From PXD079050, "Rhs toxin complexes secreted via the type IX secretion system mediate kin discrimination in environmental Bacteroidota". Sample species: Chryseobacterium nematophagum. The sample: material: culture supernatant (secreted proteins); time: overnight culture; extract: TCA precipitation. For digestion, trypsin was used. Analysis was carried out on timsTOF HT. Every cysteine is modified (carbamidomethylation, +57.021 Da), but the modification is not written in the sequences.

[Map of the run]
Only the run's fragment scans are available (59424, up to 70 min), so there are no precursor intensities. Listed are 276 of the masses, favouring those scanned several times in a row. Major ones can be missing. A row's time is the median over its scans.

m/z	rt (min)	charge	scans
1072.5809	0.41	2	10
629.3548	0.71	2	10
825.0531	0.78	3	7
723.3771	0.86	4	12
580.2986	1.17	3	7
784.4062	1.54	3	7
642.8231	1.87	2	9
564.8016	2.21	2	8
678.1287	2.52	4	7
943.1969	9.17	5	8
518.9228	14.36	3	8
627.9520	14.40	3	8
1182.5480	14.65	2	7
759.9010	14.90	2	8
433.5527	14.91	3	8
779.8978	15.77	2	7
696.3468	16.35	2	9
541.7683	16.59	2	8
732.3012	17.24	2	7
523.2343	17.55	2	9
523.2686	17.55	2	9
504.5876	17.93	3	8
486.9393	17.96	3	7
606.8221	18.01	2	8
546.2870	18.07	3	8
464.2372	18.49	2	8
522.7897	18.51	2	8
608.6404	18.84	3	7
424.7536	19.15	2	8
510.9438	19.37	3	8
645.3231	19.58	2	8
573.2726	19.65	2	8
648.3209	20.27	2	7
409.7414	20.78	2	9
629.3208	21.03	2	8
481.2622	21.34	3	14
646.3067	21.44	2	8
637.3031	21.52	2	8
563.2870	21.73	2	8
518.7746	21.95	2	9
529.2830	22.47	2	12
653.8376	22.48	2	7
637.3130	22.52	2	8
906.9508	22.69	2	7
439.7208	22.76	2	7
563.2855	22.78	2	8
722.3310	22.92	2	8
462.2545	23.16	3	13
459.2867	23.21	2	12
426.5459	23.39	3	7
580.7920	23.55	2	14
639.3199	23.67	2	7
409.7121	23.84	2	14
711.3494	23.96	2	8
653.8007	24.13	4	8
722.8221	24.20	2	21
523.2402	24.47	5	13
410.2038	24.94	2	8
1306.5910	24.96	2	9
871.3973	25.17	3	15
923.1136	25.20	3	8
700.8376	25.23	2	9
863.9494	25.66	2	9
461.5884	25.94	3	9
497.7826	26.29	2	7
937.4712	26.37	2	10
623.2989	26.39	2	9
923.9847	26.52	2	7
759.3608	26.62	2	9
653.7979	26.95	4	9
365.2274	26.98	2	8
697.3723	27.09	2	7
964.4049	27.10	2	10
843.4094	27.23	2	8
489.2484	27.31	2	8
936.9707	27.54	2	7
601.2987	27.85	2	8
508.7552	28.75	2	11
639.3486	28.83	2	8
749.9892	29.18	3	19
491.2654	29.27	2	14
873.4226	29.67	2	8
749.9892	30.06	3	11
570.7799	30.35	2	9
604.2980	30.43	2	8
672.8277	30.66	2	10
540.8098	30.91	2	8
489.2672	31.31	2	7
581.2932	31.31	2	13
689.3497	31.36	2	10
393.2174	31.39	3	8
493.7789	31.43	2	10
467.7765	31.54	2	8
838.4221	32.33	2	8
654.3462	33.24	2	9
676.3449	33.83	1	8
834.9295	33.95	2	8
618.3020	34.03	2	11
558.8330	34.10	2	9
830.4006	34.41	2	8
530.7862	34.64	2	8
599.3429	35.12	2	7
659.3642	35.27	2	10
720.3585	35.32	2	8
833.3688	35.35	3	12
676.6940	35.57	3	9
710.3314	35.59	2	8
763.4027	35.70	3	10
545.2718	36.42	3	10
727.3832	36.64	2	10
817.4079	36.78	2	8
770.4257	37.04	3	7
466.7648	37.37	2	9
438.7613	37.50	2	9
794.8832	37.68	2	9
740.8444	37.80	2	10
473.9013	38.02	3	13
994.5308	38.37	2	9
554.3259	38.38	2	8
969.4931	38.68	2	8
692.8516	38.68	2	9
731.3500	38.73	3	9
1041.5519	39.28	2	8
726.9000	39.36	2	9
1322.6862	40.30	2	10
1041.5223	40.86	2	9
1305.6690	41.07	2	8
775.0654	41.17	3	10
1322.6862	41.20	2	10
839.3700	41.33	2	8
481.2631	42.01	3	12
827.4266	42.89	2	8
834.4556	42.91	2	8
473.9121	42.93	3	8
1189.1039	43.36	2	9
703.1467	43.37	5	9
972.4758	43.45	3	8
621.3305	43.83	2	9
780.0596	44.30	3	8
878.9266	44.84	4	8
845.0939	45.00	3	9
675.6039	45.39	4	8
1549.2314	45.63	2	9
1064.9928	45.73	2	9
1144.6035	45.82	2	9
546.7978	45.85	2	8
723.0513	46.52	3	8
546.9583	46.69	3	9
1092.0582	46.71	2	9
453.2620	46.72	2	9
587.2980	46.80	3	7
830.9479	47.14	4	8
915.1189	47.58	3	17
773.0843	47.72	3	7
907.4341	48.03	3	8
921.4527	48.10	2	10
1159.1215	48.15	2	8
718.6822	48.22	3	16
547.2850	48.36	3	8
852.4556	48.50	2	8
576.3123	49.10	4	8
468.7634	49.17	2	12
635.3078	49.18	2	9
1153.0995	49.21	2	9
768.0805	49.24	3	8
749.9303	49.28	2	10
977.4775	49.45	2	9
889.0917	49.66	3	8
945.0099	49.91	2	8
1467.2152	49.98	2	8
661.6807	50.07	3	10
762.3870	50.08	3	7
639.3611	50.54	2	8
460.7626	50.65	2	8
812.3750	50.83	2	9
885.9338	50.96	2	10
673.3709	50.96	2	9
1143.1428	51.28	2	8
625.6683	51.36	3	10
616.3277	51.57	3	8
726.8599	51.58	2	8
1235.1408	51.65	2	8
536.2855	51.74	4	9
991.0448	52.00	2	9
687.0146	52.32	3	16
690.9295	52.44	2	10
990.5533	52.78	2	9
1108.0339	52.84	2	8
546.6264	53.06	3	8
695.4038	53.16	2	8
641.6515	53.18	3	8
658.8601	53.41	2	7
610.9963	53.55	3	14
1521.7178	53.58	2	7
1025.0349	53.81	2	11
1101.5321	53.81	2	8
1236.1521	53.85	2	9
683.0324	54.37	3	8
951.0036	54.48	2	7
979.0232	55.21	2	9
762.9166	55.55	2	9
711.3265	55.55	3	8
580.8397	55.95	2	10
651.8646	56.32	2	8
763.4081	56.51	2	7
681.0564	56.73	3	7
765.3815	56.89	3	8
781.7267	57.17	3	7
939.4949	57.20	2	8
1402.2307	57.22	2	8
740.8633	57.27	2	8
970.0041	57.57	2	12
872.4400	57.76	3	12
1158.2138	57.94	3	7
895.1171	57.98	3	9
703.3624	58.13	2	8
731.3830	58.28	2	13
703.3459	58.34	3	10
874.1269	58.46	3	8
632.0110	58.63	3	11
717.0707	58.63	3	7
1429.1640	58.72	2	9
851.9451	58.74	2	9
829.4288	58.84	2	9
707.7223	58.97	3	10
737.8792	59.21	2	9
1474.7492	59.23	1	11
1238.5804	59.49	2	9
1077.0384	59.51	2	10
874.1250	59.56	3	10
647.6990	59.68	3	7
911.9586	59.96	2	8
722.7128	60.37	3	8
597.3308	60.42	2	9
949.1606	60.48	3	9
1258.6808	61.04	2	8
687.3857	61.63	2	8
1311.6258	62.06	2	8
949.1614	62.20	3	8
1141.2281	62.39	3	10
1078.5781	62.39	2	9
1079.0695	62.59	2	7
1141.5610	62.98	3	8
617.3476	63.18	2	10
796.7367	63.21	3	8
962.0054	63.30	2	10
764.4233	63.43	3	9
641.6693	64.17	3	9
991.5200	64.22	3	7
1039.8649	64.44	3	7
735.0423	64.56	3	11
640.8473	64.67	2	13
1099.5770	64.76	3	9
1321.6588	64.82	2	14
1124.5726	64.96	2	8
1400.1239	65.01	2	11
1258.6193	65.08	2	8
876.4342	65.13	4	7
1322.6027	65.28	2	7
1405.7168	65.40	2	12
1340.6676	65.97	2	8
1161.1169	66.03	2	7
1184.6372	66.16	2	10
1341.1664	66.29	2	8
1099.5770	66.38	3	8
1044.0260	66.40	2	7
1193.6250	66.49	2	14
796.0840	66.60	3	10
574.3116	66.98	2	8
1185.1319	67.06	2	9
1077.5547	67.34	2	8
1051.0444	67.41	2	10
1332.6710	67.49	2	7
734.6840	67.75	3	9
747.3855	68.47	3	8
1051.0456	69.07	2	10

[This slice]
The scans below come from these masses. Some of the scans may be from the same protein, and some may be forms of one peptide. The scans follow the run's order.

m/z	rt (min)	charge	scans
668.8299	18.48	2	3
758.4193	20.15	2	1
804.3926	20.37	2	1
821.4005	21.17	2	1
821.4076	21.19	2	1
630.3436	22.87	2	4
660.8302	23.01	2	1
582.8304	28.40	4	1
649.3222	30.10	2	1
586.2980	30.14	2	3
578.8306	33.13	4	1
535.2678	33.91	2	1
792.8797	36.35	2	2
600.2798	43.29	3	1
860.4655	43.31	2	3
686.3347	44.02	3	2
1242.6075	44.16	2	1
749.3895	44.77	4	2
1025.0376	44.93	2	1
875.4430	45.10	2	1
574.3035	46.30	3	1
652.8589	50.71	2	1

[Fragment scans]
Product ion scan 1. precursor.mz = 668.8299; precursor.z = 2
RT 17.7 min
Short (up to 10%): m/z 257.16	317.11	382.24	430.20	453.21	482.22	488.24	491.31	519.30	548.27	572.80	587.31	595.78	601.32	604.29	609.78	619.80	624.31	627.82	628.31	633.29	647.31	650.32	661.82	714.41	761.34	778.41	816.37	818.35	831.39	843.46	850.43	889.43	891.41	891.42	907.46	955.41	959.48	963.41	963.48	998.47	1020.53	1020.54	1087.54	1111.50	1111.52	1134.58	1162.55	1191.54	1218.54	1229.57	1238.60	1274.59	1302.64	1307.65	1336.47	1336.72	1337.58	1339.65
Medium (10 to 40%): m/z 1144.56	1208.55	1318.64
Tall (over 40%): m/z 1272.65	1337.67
Call: SDNLEKEM[Oxidation]VQK - very likely
Peak assignments:
| m/z | ion |
|---|---|
| 1134.58 | y9 |
| 907.46 | y7 |
| 778.41 | y6 |
| 650.32 | y5 |
| 963.41 | b8 |
| 714.41 | y6-64 |
| 430.20 | b4 |
| 317.11 | b3 |
| 889.43 | y7-18 |
| 816.37 | b7 |
| 633.29 | y5-17 |
| 1020.54 | y8 |

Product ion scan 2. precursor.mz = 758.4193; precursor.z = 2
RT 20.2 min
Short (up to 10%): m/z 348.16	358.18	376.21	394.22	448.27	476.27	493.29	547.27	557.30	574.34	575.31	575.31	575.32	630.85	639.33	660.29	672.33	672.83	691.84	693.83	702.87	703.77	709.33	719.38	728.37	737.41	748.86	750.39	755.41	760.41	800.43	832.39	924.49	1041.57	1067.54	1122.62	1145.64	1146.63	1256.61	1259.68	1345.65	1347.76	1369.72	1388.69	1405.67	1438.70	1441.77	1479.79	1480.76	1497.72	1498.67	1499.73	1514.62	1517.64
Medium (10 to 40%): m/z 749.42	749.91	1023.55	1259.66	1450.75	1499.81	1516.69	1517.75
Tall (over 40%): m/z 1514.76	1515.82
Call: QKHVVYSVTVNNK - near certain
Peak assignments:
| m/z | ion |
|---|---|
| 1515.82 | p |
| 749.91 | p-17(2+) |
| 749.42 | p-18(2+) |
| 1023.55 | y9 |
| 924.49 | y8 |
| 1369.72 | b12 |
| 1122.62 | y10 |
| 575.32 | b5-17 |
| 755.41 | b6 |
| 358.18 | y3-17 |
| 394.22 | b3 |
| 557.30 | y5-18 |
| 575.31 | y5 |
| 493.29 | b4 |
| 1259.68 | y11 |
| 376.21 | b3-18 |
| 476.27 | b4-17 |
| 737.41 | b6-18 |
| 574.34 | b5-18 |

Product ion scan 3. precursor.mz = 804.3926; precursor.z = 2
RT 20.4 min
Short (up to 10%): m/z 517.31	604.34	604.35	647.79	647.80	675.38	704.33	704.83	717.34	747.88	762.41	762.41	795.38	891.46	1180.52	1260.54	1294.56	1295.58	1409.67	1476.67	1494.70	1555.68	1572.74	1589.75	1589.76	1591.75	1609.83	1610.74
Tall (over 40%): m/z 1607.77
Call: ISLNCEESASNKQK - near certain
Peak assignments:
| m/z | ion |
|---|---|
| 1607.77 | p |
| 1494.70 | y13 |
| 795.38 | p-18(2+) |
| 647.79 | y11(2+) |
| 704.83 | y12(2+) iso1 |
| 675.38 | y6 |
| 704.33 | y12(2+) |
| 891.46 | y8 |
| 604.34 | y5 |
| 1476.67 | y13-18 |
| 517.31 | y4 |
| 1180.52 | y10 |
| 1294.56 | y11 |
| 762.41 | y7 |

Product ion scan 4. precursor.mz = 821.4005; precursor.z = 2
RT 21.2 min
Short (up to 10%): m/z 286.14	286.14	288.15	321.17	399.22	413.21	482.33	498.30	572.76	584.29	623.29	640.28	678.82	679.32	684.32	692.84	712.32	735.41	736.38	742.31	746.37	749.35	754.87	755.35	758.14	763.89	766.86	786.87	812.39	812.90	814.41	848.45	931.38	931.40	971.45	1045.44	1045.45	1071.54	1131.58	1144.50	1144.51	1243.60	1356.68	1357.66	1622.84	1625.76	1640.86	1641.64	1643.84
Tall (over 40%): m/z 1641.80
Call: DGILVVNHDEHHEK - near certain
Peak assignments:
| m/z | ion |
|---|---|
| 1641.80 | p |
| 812.39 | p-18(2+) |
| 399.22 | b4 |
| 1356.68 | y11 |
| 1144.51 | y9 |
| 763.89 | y13(2+) |
| 413.21 | y3 |
| 679.32 | y5 |
| 1045.45 | y8 |
| 848.45 | b8 |
| 931.40 | y7 |
| 754.87 | y13-18(2+) |
| 572.76 | y9(2+) |
| 286.14 | b3 |
| 498.30 | b5 |
| 812.90 | p-17(2+) |
| 1243.60 | y10 |

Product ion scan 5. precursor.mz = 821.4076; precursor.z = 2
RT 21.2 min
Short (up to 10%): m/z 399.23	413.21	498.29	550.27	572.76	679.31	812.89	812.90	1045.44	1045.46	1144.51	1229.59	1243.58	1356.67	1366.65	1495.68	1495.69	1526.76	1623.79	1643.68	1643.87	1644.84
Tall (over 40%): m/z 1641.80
Same precursor as scan 4 and at about the same time. Recurring here: scan 4's b5, y3, y5, y8, y9, y9(2+), y10 and y11.
Call: DGILVVNHDEHHEK - near certain
Peak assignments:
| m/z | ion |
|---|---|
| 1641.80 | p |
| 1356.67 | y11 |
| 1045.44 | y8 |
| 1495.69 | b13 |
| 1526.76 | y13 |
| 1243.58 | y10 |
| 812.89 | p-17(2+) |
| 399.23 | b4 |
| 1144.51 | y9 |
| 1366.65 | b12 |
| 679.31 | y5 |
| 498.29 | b5 |
| 1229.59 | b11 |
| 550.27 | y4 |
| 572.76 | y9(2+) |
| 413.21 | y3 |

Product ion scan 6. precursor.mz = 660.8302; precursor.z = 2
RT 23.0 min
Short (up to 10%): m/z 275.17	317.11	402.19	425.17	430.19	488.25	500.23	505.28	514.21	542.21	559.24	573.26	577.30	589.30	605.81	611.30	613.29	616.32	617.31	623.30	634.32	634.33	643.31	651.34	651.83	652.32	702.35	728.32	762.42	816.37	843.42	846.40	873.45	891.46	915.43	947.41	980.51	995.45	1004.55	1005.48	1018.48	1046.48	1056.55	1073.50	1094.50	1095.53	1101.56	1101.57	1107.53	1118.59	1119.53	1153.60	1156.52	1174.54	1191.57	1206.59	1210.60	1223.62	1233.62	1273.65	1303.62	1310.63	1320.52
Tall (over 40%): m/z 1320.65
Compared with scan 1, the neutral mass is about 16.00 Da lighter. Recurring here: that scan's b3, b4 and b7. Moved by the same mass: scan 1's b8 to 947.41, y5 to 634.32, y6 to 762.42, y7 to 891.46, y8 to 1004.55.
Call: SDNLEKEMVQK - near certain
Peak assignments:
| m/z | ion |
|---|---|
| 1320.65 | p |
| 1118.59 | y9 |
| 891.46 | y7 |
| 762.42 | y6 |
| 947.41 | b8 |
| 1046.48 | b9 |
| 816.37 | b7 |
| 1233.62 | y10 |
| 634.32 | y5 |
| 651.83 | p-18(2+) |
| 652.32 | p-17(2+) |
| 317.11 | b3 |
| 1004.55 | y8 |
| 505.28 | y4 |
| 559.24 | b5 |
| 1101.56 | y9-17 |
| 1174.54 | b10 |
| 430.19 | b4 |
| 542.21 | b5-17 |
| 617.31 | y10(2+) |
| 873.45 | y7-18 |
| 275.17 | y2 |
| 488.25 | y4-17 |
| 1156.52 | b10-18 |
| 616.32 | y5-18 |
| 1018.48 | a9 |

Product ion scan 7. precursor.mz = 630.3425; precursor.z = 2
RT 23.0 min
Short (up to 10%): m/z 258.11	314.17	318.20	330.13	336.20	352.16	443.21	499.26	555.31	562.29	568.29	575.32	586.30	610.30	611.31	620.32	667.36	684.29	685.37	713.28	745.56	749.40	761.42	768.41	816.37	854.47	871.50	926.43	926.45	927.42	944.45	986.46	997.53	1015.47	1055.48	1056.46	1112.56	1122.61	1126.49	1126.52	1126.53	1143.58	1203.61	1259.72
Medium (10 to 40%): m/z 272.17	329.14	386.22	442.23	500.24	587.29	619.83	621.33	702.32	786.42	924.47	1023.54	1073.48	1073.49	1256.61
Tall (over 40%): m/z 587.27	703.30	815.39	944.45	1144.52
Compared with scan 2, this peptide measures about 256.15 Da lighter. The peaks in common include that scan's y5, y8, y9 and y10. Moved by the same mass: scan 2's b6 to 499.26 (b4 here).
Call: HVVYSVTVNNK - very likely
Peak assignments:
| m/z | ion |
|---|---|
| 1023.54 | y9 |
| 924.47 | y8 |
| 786.42 | b7 |
| 621.33 | p-18(2+) |
| 761.42 | y7 |
| 318.20 | b3-18 |
| 575.32 | y5 |
| 499.26 | b4 |
| 1122.61 | y10 |
| 685.37 | b6 |
| 336.20 | b3 |
| 586.30 | b5 |
| 768.41 | b7-18 |
| 568.29 | b5-18 |
| 667.36 | b6-18 |

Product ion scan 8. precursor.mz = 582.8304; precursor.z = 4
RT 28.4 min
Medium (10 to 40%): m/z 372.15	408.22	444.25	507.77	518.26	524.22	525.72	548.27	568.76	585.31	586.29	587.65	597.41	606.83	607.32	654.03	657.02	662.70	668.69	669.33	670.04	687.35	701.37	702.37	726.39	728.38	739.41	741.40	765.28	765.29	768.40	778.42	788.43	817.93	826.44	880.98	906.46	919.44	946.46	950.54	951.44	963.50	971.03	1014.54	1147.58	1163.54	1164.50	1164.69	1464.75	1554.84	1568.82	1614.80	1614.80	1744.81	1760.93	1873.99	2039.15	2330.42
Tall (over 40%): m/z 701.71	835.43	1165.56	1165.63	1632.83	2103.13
Call: LIVEIKPAKSDNLEKEM[Oxidation]VQK - very likely
Peak assignments:
| m/z | ion |
|---|---|
| 1632.83 | y14 |
| 701.71 | y18(3+) iso1 |
| 1873.99 | y16 |
| 1760.93 | y15 |
| 1614.80 | y14-18 |
| 701.37 | y18(3+) |
| 1464.75 | y12 |
| 778.42 | y6 |
| 880.98 | y15(2+) |
| 587.65 | y15(3+) |
| 768.40 | y13(2+) |

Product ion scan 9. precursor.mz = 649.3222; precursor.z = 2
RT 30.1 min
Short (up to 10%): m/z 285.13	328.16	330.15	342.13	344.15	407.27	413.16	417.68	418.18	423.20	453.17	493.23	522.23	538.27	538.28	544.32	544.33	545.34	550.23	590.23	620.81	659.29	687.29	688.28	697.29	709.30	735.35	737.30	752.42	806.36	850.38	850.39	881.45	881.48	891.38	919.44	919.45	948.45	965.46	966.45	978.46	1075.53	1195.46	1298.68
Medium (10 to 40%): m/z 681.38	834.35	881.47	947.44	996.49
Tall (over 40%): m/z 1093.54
Call: GFPDEAHHFLK - near certain
Peak assignments:
| m/z | ion |
|---|---|
| 1093.54 | y9 |
| 996.49 | y8 |
| 881.47 | y7 |
| 681.38 | y5 |
| 1075.53 | y9-18 |
| 544.33 | y4 |
| 752.42 | y6 |
| 407.27 | y3 |
| 550.23 | int PDEAH |
| 538.27 | y9-18(2+) |
| 687.29 | int PDEAHH |
| 342.13 | int PDE |
| 413.16 | int PDEA |
| 891.38 | b8 |
| 620.81 | y10(2+) |
| 493.23 | int AHHF |
| 453.17 | int DEAH |

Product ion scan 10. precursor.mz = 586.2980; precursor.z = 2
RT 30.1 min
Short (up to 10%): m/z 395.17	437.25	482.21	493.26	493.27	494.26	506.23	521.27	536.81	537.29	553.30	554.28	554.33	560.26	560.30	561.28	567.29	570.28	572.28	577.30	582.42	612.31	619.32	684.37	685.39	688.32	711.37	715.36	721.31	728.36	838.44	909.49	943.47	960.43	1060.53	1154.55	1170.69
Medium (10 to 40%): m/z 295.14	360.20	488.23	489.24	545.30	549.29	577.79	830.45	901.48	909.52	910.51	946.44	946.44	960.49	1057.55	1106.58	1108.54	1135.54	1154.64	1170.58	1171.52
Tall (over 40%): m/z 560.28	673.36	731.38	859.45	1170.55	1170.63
Call: NPTWIAEANR - near certain
Peak assignments:
| m/z | ion |
|---|---|
| 673.36 | y6 |
| 859.45 | y7 |
| 560.28 | y5 |
| 960.49 | y8 |
| 1057.55 | y9 |
| 489.24 | y4 |
| 360.20 | y3 |
| 295.14 | b3-18 |
| 943.47 | y8-17 |
| 482.21 | b4-17 |
| 612.31 | b5 |

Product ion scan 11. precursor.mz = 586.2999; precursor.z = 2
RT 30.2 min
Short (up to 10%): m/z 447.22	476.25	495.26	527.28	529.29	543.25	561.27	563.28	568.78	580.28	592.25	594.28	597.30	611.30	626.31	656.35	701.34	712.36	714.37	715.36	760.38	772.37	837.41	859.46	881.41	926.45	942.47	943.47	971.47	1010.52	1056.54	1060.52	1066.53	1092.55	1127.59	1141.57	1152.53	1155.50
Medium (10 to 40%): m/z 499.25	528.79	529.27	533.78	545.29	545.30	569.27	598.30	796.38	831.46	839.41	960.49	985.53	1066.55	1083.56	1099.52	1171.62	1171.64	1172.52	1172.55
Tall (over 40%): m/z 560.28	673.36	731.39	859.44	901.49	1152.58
Same precursor as scan 10 and at about the same time. Shared peaks include that scan's y5, y6, y7 and y8.
Call: NPTWIAEANR - near certain
Peak assignments:
| m/z | ion |
|---|---|
| 673.36 | y6 |
| 859.44 | y7 |
| 560.28 | y5 |
| 960.49 | y8 |
| 529.27 | y9(2+) |
| 943.47 | y8-17 |
| 942.47 | y8-18 |
| 543.25 | y5-17 |

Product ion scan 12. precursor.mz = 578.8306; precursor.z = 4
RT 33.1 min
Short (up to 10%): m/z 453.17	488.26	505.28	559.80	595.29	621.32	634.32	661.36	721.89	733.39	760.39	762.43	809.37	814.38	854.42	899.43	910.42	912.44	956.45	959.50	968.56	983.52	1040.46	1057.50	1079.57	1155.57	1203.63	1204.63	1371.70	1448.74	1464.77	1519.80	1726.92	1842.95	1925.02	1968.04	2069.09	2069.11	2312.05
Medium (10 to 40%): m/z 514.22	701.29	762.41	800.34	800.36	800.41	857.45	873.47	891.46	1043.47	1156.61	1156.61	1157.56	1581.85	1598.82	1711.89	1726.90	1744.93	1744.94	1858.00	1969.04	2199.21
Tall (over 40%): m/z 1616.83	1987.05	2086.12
Relative to scan 8, the neutral mass is about 16.00 Da lighter. Shifted by that mass, divided by the ion's charge: scan 8's y6 to 762.41, y12 to 1448.74, y13(2+) to 760.39, y14 to 1616.83, y15 to 1744.93.
Call: LIVEIKPAKSDNLEKEMVQK - near certain
Peak assignments:
| m/z | ion |
|---|---|
| 2086.12 | y18 |
| 1616.83 | y14 |
| 1987.05 | y17 |
| 1969.04 | y17-18 |
| 2199.21 | y19 |
| 1858.00 | y16 |
| 1598.82 | y14-18 |
| 762.41 | y6 |
| 800.41 | y14-17(2+) |
| 1744.93 | y15 |
| 891.46 | y7 |
| 1448.74 | y12 |
| 634.32 | y5 |
| 505.28 | y4 |
| 2069.09 | y18-17 |
| 1726.92 | y15-18 |
| 488.26 | y4-17 |
| 559.80 | y9(2+) |
| 760.39 | y13(2+) |

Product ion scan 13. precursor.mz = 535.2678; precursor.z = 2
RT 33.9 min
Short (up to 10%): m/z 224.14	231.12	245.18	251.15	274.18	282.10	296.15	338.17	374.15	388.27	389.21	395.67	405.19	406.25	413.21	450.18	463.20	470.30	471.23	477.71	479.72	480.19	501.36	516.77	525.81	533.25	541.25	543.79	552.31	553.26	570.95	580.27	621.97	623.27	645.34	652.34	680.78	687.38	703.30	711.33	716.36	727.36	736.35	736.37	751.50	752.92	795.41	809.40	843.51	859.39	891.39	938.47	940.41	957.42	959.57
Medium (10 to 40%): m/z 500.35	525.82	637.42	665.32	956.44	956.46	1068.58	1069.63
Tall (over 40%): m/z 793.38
Call: IYGAEFDVR - near certain
Peak assignments:
| m/z | ion |
|---|---|
| 793.38 | y7 |
| 956.44 | y8 |
| 665.32 | y5 |
| 736.37 | y6 |
| 274.18 | y2 |
| 389.21 | y3 |

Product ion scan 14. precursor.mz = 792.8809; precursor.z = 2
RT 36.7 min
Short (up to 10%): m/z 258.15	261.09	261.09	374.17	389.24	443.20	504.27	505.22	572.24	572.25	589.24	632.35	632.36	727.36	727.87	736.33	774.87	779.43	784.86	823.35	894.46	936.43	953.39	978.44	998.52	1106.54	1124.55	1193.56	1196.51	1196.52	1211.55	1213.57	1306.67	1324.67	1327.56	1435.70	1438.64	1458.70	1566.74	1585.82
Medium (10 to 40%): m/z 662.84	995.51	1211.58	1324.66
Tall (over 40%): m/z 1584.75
Call: MEISETDFKDLEK - near certain
Peak assignments:
| m/z | ion |
|---|---|
| 1584.75 | p |
| 1211.58 | y10 |
| 1324.66 | y11 |
| 995.51 | y8 |
| 662.84 | y11(2+) |
| 779.43 | y6 |
| 261.09 | b2 |
| 894.46 | y7 |
| 727.36 | y12(2+) |
| 504.27 | y4 |
| 1124.55 | y9 |
| 1435.70 | y12-18 |
| 1193.56 | y10-18 |
| 389.24 | y3 |
| 632.36 | y5 |
| 443.20 | b4-18 |
| 374.17 | b3 |
| 1196.51 | b10 |
| 1106.54 | y9-18 |
| 953.39 | b8 |
| 1438.64 | b12 |
| 572.24 | b5-18 |

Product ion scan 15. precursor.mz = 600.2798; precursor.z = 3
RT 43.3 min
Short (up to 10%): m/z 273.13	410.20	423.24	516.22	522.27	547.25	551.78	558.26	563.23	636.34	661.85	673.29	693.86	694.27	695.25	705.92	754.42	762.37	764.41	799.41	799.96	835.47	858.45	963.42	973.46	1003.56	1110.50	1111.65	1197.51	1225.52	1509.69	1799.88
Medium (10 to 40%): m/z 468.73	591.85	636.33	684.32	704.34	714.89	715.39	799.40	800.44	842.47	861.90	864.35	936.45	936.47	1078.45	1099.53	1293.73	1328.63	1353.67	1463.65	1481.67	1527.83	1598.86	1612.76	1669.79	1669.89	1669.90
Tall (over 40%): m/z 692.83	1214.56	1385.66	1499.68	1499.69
Call: EGLDGLDYHYDVFQK - near certain
Peak assignments:
| m/z | ion |
|---|---|
| 1499.68 | y12 |
| 1214.56 | y9 |
| 692.83 | y11(2+) |
| 1481.67 | y12-18 |
| 799.40 | y6 |
| 1099.53 | y8 |
| 936.45 | y7 |
| 1669.79 | y14 |
| 468.73 | y7(2+) |
| 684.32 | y11-17(2+) |
| 1612.76 | y13 |
| 636.33 | y5 |
| 1197.51 | y9-17 |

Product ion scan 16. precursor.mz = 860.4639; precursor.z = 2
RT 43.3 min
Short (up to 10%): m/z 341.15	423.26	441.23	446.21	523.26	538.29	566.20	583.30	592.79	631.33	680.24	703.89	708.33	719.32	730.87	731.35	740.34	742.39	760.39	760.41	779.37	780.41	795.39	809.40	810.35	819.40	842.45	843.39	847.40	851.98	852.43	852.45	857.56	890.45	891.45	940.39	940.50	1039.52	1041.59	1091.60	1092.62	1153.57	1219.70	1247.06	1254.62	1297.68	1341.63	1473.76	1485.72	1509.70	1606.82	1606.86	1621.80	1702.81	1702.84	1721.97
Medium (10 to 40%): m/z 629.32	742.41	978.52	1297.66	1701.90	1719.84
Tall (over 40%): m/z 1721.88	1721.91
Call: LSNGEKLPTLEDYLK - near certain
Peak assignments:
| m/z | ion |
|---|---|
| 978.52 | y8 |
| 742.41 | b7 |
| 1297.66 | b12 |
| 629.32 | b6 |
| 1091.60 | y9 |
| 1606.82 | y14 |
| 538.29 | y4 |
| 719.32 | int PTLEDY |
| 780.41 | y6 |
| 730.87 | b13(2+) |
| 1219.70 | y10 |
| 760.41 | y13(2+) |
| 795.39 | y14-17(2+) |
| 423.26 | y3 |
| 583.30 | b11-17(2+) |
| 441.23 | y7(2+) |
| 940.50 | b9 |
Probable co-eluting peptide: MDMSTGGFLAGQMGSTK, charge 2, m/z 859.89; its peaks: b5 566.20, b7 680.24, y7 708.33, y8 779.37, b9 940.39, y10 1039.52

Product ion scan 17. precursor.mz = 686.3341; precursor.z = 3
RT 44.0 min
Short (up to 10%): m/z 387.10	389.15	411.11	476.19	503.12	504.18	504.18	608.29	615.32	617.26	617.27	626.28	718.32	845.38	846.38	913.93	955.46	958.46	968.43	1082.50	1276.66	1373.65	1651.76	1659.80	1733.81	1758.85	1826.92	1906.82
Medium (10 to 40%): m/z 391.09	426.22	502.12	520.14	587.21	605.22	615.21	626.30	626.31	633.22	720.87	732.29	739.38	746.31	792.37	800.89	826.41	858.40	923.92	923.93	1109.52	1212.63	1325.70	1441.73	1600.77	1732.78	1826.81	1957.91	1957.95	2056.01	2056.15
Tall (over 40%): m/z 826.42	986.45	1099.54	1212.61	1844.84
Call: VIEDCDIIICSLAEHNR - near certain
Peak assignments:
| m/z | ion |
|---|---|
| 1844.84 | y15 |
| 986.45 | y8 |
| 1099.54 | y9 |
| 1212.61 | y10 |
| 826.42 | y7 |
| 858.40 | y14(2+) |
| 1957.91 | y16 |
| 626.30 | y5 |
| 739.38 | y6 |
| 1600.77 | y13 |
| 520.14 | int EDCD |
| 1826.81 | y15-18 |
| 1325.70 | y11 |
| 792.37 | y13-17(2+) |
| 391.09 | int DCD |
| 720.87 | y12(2+) |
| 800.89 | y13(2+) |
| 426.22 | y3 |
| 732.29 | b6 |
| 958.46 | b8 |
| 504.18 | int DCDI |
| 617.26 | b5 |
| 845.38 | b7 |
| 389.15 | int CDI |
| 608.29 | y5-18 |
| 1082.50 | y9-17 |
| 968.43 | y8-18 |

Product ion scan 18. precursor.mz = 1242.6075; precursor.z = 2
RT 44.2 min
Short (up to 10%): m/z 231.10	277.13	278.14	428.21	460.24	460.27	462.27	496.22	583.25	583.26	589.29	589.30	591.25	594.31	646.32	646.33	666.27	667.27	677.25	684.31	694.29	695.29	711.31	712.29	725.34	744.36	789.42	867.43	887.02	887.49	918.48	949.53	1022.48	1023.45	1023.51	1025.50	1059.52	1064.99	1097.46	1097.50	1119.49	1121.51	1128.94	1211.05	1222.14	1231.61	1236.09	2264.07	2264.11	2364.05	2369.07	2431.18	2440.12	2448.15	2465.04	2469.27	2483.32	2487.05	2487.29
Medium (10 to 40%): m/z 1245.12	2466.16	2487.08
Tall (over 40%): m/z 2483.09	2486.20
Call: GYFQSQPLTTENSIQSLENAQK as its M+1 isotope - likely; or GYFQSQ[Deamidated]PLTTENSIQSLENAQK - long shot
Peak assignments, assuming the first:
| m/z | ion |
|---|---|
| 789.42 | y7 |
| 1231.61 | y11 |
| 711.31 | b6 |
| 1022.48 | b9 |
| 695.29 | b6-17 iso1 |
| 694.29 | b6-17 |
| 589.29 | y5 |
| 583.25 | b5 |
| 460.24 | y4 |
| 496.22 | b4 |

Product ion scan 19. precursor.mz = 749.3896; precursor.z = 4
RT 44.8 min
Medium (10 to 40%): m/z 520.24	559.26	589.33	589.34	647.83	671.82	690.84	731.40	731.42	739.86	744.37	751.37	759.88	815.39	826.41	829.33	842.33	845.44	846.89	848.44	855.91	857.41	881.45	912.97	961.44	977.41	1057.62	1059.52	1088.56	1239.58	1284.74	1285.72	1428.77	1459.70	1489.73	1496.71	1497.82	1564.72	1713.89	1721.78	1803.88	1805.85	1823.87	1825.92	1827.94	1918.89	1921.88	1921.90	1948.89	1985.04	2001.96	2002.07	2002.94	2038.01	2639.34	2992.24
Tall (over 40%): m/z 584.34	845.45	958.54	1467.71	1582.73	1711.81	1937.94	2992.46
Call: KGDVLAFNIVNIQDSSSNKDM[Oxidation]ITNNLK - very likely
Peak assignments:
| m/z | ion |
|---|---|
| 845.45 | b8 |
| 1937.94 | y17 |
| 958.54 | b9 |
| 1582.73 | y14 |
| 1467.71 | y13 |
| 584.34 | b6 |
| 1823.87 | y16 |
| 731.42 | b7 |
| 855.91 | y15(2+) |
| 1284.74 | b12 |
| 589.33 | y5 |
| 846.89 | y15-18(2+) |
| 1057.62 | b10 |
| 1805.85 | y16-18 |
| 1564.72 | y14-18 |
| 690.84 | y12(2+) |

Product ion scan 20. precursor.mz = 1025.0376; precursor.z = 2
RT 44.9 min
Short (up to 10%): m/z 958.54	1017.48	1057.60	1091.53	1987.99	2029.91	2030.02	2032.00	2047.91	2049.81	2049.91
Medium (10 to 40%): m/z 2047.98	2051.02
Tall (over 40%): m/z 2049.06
Call: KGDVLAFNIVNIQDSSSNK - toss-up
Peak assignments:
| m/z | ion |
|---|---|
| 2049.06 | p |
| 1057.60 | b10 |
| 958.54 | b9 |
| 1091.53 | y10 |

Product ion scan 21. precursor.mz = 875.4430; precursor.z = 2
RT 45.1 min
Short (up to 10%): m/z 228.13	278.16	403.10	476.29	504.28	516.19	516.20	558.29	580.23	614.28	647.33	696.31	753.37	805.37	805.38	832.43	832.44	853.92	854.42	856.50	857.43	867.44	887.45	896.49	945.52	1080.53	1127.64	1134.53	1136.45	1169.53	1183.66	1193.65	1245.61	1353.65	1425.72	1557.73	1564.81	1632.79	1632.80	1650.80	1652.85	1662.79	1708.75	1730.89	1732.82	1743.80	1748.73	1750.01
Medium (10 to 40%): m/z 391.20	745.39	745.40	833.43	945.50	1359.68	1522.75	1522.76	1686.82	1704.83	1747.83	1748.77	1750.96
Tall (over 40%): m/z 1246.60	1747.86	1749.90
Call: VQYLN[Deamidated]GELSPEQIMK - near certain
Peak assignments:
| m/z | ion |
|---|---|
| 1246.60 | y11 |
| 1522.75 | y13 |
| 1359.68 | y12 |
| 745.39 | y6 |
| 391.20 | b3 |
| 945.50 | y8 |
| 1650.80 | y14 |
| 832.43 | y7 |
| 1632.79 | y14-18 |
| 504.28 | b4 |
| 753.37 | y13-17(2+) |
| 278.16 | y2 |
| 805.37 | b7 |
| 476.29 | a4 |
| 228.13 | b2 |

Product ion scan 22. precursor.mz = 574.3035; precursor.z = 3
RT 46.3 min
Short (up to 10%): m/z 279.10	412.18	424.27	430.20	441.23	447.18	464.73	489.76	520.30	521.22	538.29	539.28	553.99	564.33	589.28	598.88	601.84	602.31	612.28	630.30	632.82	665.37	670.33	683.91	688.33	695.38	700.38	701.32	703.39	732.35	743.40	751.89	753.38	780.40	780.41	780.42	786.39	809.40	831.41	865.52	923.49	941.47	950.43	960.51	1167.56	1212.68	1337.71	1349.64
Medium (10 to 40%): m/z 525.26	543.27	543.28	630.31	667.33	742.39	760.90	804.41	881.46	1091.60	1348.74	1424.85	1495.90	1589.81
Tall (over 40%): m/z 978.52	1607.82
Compared with scan 16, the neutral mass is about 0.98 Da heavier. Recurring here: that scan's y4, y6, y7(2+), y8 and y9. Moved by the same mass, divided by the ion's charge: that scan's b6 to 630.31, b7 to 743.40, y13(2+) to 760.90, y14 to 1607.82.
Call: LSN[Deamidated]GEKLPTLEDYLK - near certain
Peak assignments:
| m/z | ion |
|---|---|
| 1607.82 | y14 |
| 978.52 | y8 |
| 760.90 | y13(2+) |
| 804.41 | y14(2+) |
| 1589.81 | y14-18 |
| 630.31 | b6 |
| 667.33 | y5 |
| 1091.60 | y9 |
| 881.46 | y7 |
| 1348.74 | y11 |
| 743.40 | b7 |
| 703.39 | y12(2+) |
| 960.51 | y8-18 |
| 489.76 | y8(2+) |
| 923.49 | b9-18 |
| 602.31 | a6 |
| 780.41 | y6 |
| 538.29 | y4 |
| 751.89 | y13-18(2+) |
| 441.23 | y7(2+) |
| 601.84 | y10-17(2+) |

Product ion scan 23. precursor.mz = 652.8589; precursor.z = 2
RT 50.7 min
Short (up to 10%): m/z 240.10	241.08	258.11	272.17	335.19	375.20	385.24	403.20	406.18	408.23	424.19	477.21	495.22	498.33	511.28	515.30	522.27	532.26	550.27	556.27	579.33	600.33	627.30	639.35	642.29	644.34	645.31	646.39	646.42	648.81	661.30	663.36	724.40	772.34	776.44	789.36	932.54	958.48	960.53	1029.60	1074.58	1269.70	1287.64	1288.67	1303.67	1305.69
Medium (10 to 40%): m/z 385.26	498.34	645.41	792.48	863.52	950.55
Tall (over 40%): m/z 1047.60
Call: EQPSAFFILPR - near certain
Peak assignments:
| m/z | ion |
|---|---|
| 1047.60 | y9 |
| 792.48 | y6 |
| 863.52 | y7 |
| 645.41 | y5 |
| 950.55 | y8 |
| 498.34 | y4 |
| 385.26 | y3 |
| 495.22 | b5-18 |
| 642.29 | b6-18 |
| 550.27 | int PSAFF |
| 258.11 | b2 |
| 408.23 | int FFI |
| 240.10 | b2-18 |
| 403.20 | int PSAF |
| 789.36 | b7-18 |
| 1029.60 | y9-18 |
| 424.19 | b4-18 |
| 932.54 | y8-18 |
| 579.33 | y10-18(2+) |
| 515.30 | y9-18(2+) |
| 241.08 | b2-17 |
| 644.34 | p-17(2+) |
| 272.17 | y2 |

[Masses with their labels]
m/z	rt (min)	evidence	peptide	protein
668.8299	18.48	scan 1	SDNLEKEM[Oxidation]VQK	Glycerophosphodiester phosphodiesterase (A0A3M7L9Z6)
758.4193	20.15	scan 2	QKHVVYSVTVNNK	Uncharacterized protein (A0A3M7LA08)
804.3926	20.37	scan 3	ISLNCEESASNKQK	Uncharacterized protein (A0A3M7LA08)
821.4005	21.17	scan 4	DGILVVNHDEHHEK	Glycerophosphodiester phosphodiesterase (A0A3M7L9Z6)
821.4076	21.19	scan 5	DGILVVNHDEHHEK	Glycerophosphodiester phosphodiesterase (A0A3M7L9Z6)
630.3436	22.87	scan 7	HVVYSVTVNNK	Uncharacterized protein (A0A3M7LA08)
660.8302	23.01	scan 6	SDNLEKEMVQK	Glycerophosphodiester phosphodiesterase (A0A3M7L9Z6)
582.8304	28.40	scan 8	LIVEIKPAKSDNLEKEM[Oxidation]VQK	Glycerophosphodiester phosphodiesterase (A0A3M7L9Z6)
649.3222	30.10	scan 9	GFPDEAHHFLK	NADPH-dependent oxidoreductase (A0A3M7TIT5)
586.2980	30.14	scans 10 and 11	NPTWIAEANR	Glycerophosphodiester phosphodiesterase (A0A3M7L9Z6)
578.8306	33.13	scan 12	LIVEIKPAKSDNLEKEMVQK	Glycerophosphodiester phosphodiesterase (A0A3M7L9Z6)
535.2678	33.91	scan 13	IYGAEFDVR	Glycerophosphodiester phosphodiesterase (A0A3M7L9Z6)
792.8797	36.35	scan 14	MEISETDFKDLEK	Glycerophosphodiester phosphodiesterase (A0A3M7L9Z6)
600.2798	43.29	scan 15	EGLDGLDYHYDVFQK	Glycerophosphodiester phosphodiesterase (A0A3M7L9Z6)
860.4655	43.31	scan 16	LSNGEKLPTLEDYLK	Glycerophosphodiester phosphodiesterase (A0A3M7L9Z6)
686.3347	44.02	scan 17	VIEDCDIIICSLAEHNR	NADPH-dependent oxidoreductase (A0A3M7TIT5)
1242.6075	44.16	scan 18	GYFQSQPLTTENSIQSLENAQK as its M+1 isotope (uncertain)	Glycerophosphodiester phosphodiesterase (A0A3M7L9Z6), if the peptide is right
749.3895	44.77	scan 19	KGDVLAFNIVNIQDSSSNKDM[Oxidation]ITNNLK	Uncharacterized protein (A0A3M7LA08)
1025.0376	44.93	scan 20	KGDVLAFNIVNIQDSSSNK (uncertain)	Uncharacterized protein (A0A3M7LA08), if the peptide is right
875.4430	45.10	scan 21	VQYLN[Deamidated]GELSPEQIMK	Glycerophosphodiester phosphodiesterase (A0A3M7L9Z6)
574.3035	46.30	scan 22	LSN[Deamidated]GEKLPTLEDYLK	Glycerophosphodiester phosphodiesterase (A0A3M7L9Z6)
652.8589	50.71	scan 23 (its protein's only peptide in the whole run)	EQPSAFFILPR	Uncharacterized protein (A0A3M7L6S0) (rests on one peptide)

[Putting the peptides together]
- Scans 1, 4, 5, 6, 8, 10, 11, 12, 13, 14, 15, 16, 21 and 22: 9 peptides of Glycerophosphodiester phosphodiesterase (D1632_14830, A0A3M7L9Z6). These scans cover residues 51-59, 63-89, 92-106, 116-135 and 171-210 of its 248 residues. Scan 18 may belong here too.
- Scans 2, 3, 7 and 19: 4 peptides of Uncharacterized protein (D1632_15940, A0A3M7LA08). These scans cover residues 84-108 and 131-157 of its 161 residues. Scan 20 may belong here too.
- Scans 9 and 17: 2 peptides of NADPH-dependent oxidoreductase (D1631_15360, A0A3M7TIT5). These scans cover residues 53-80 of its 177 residues.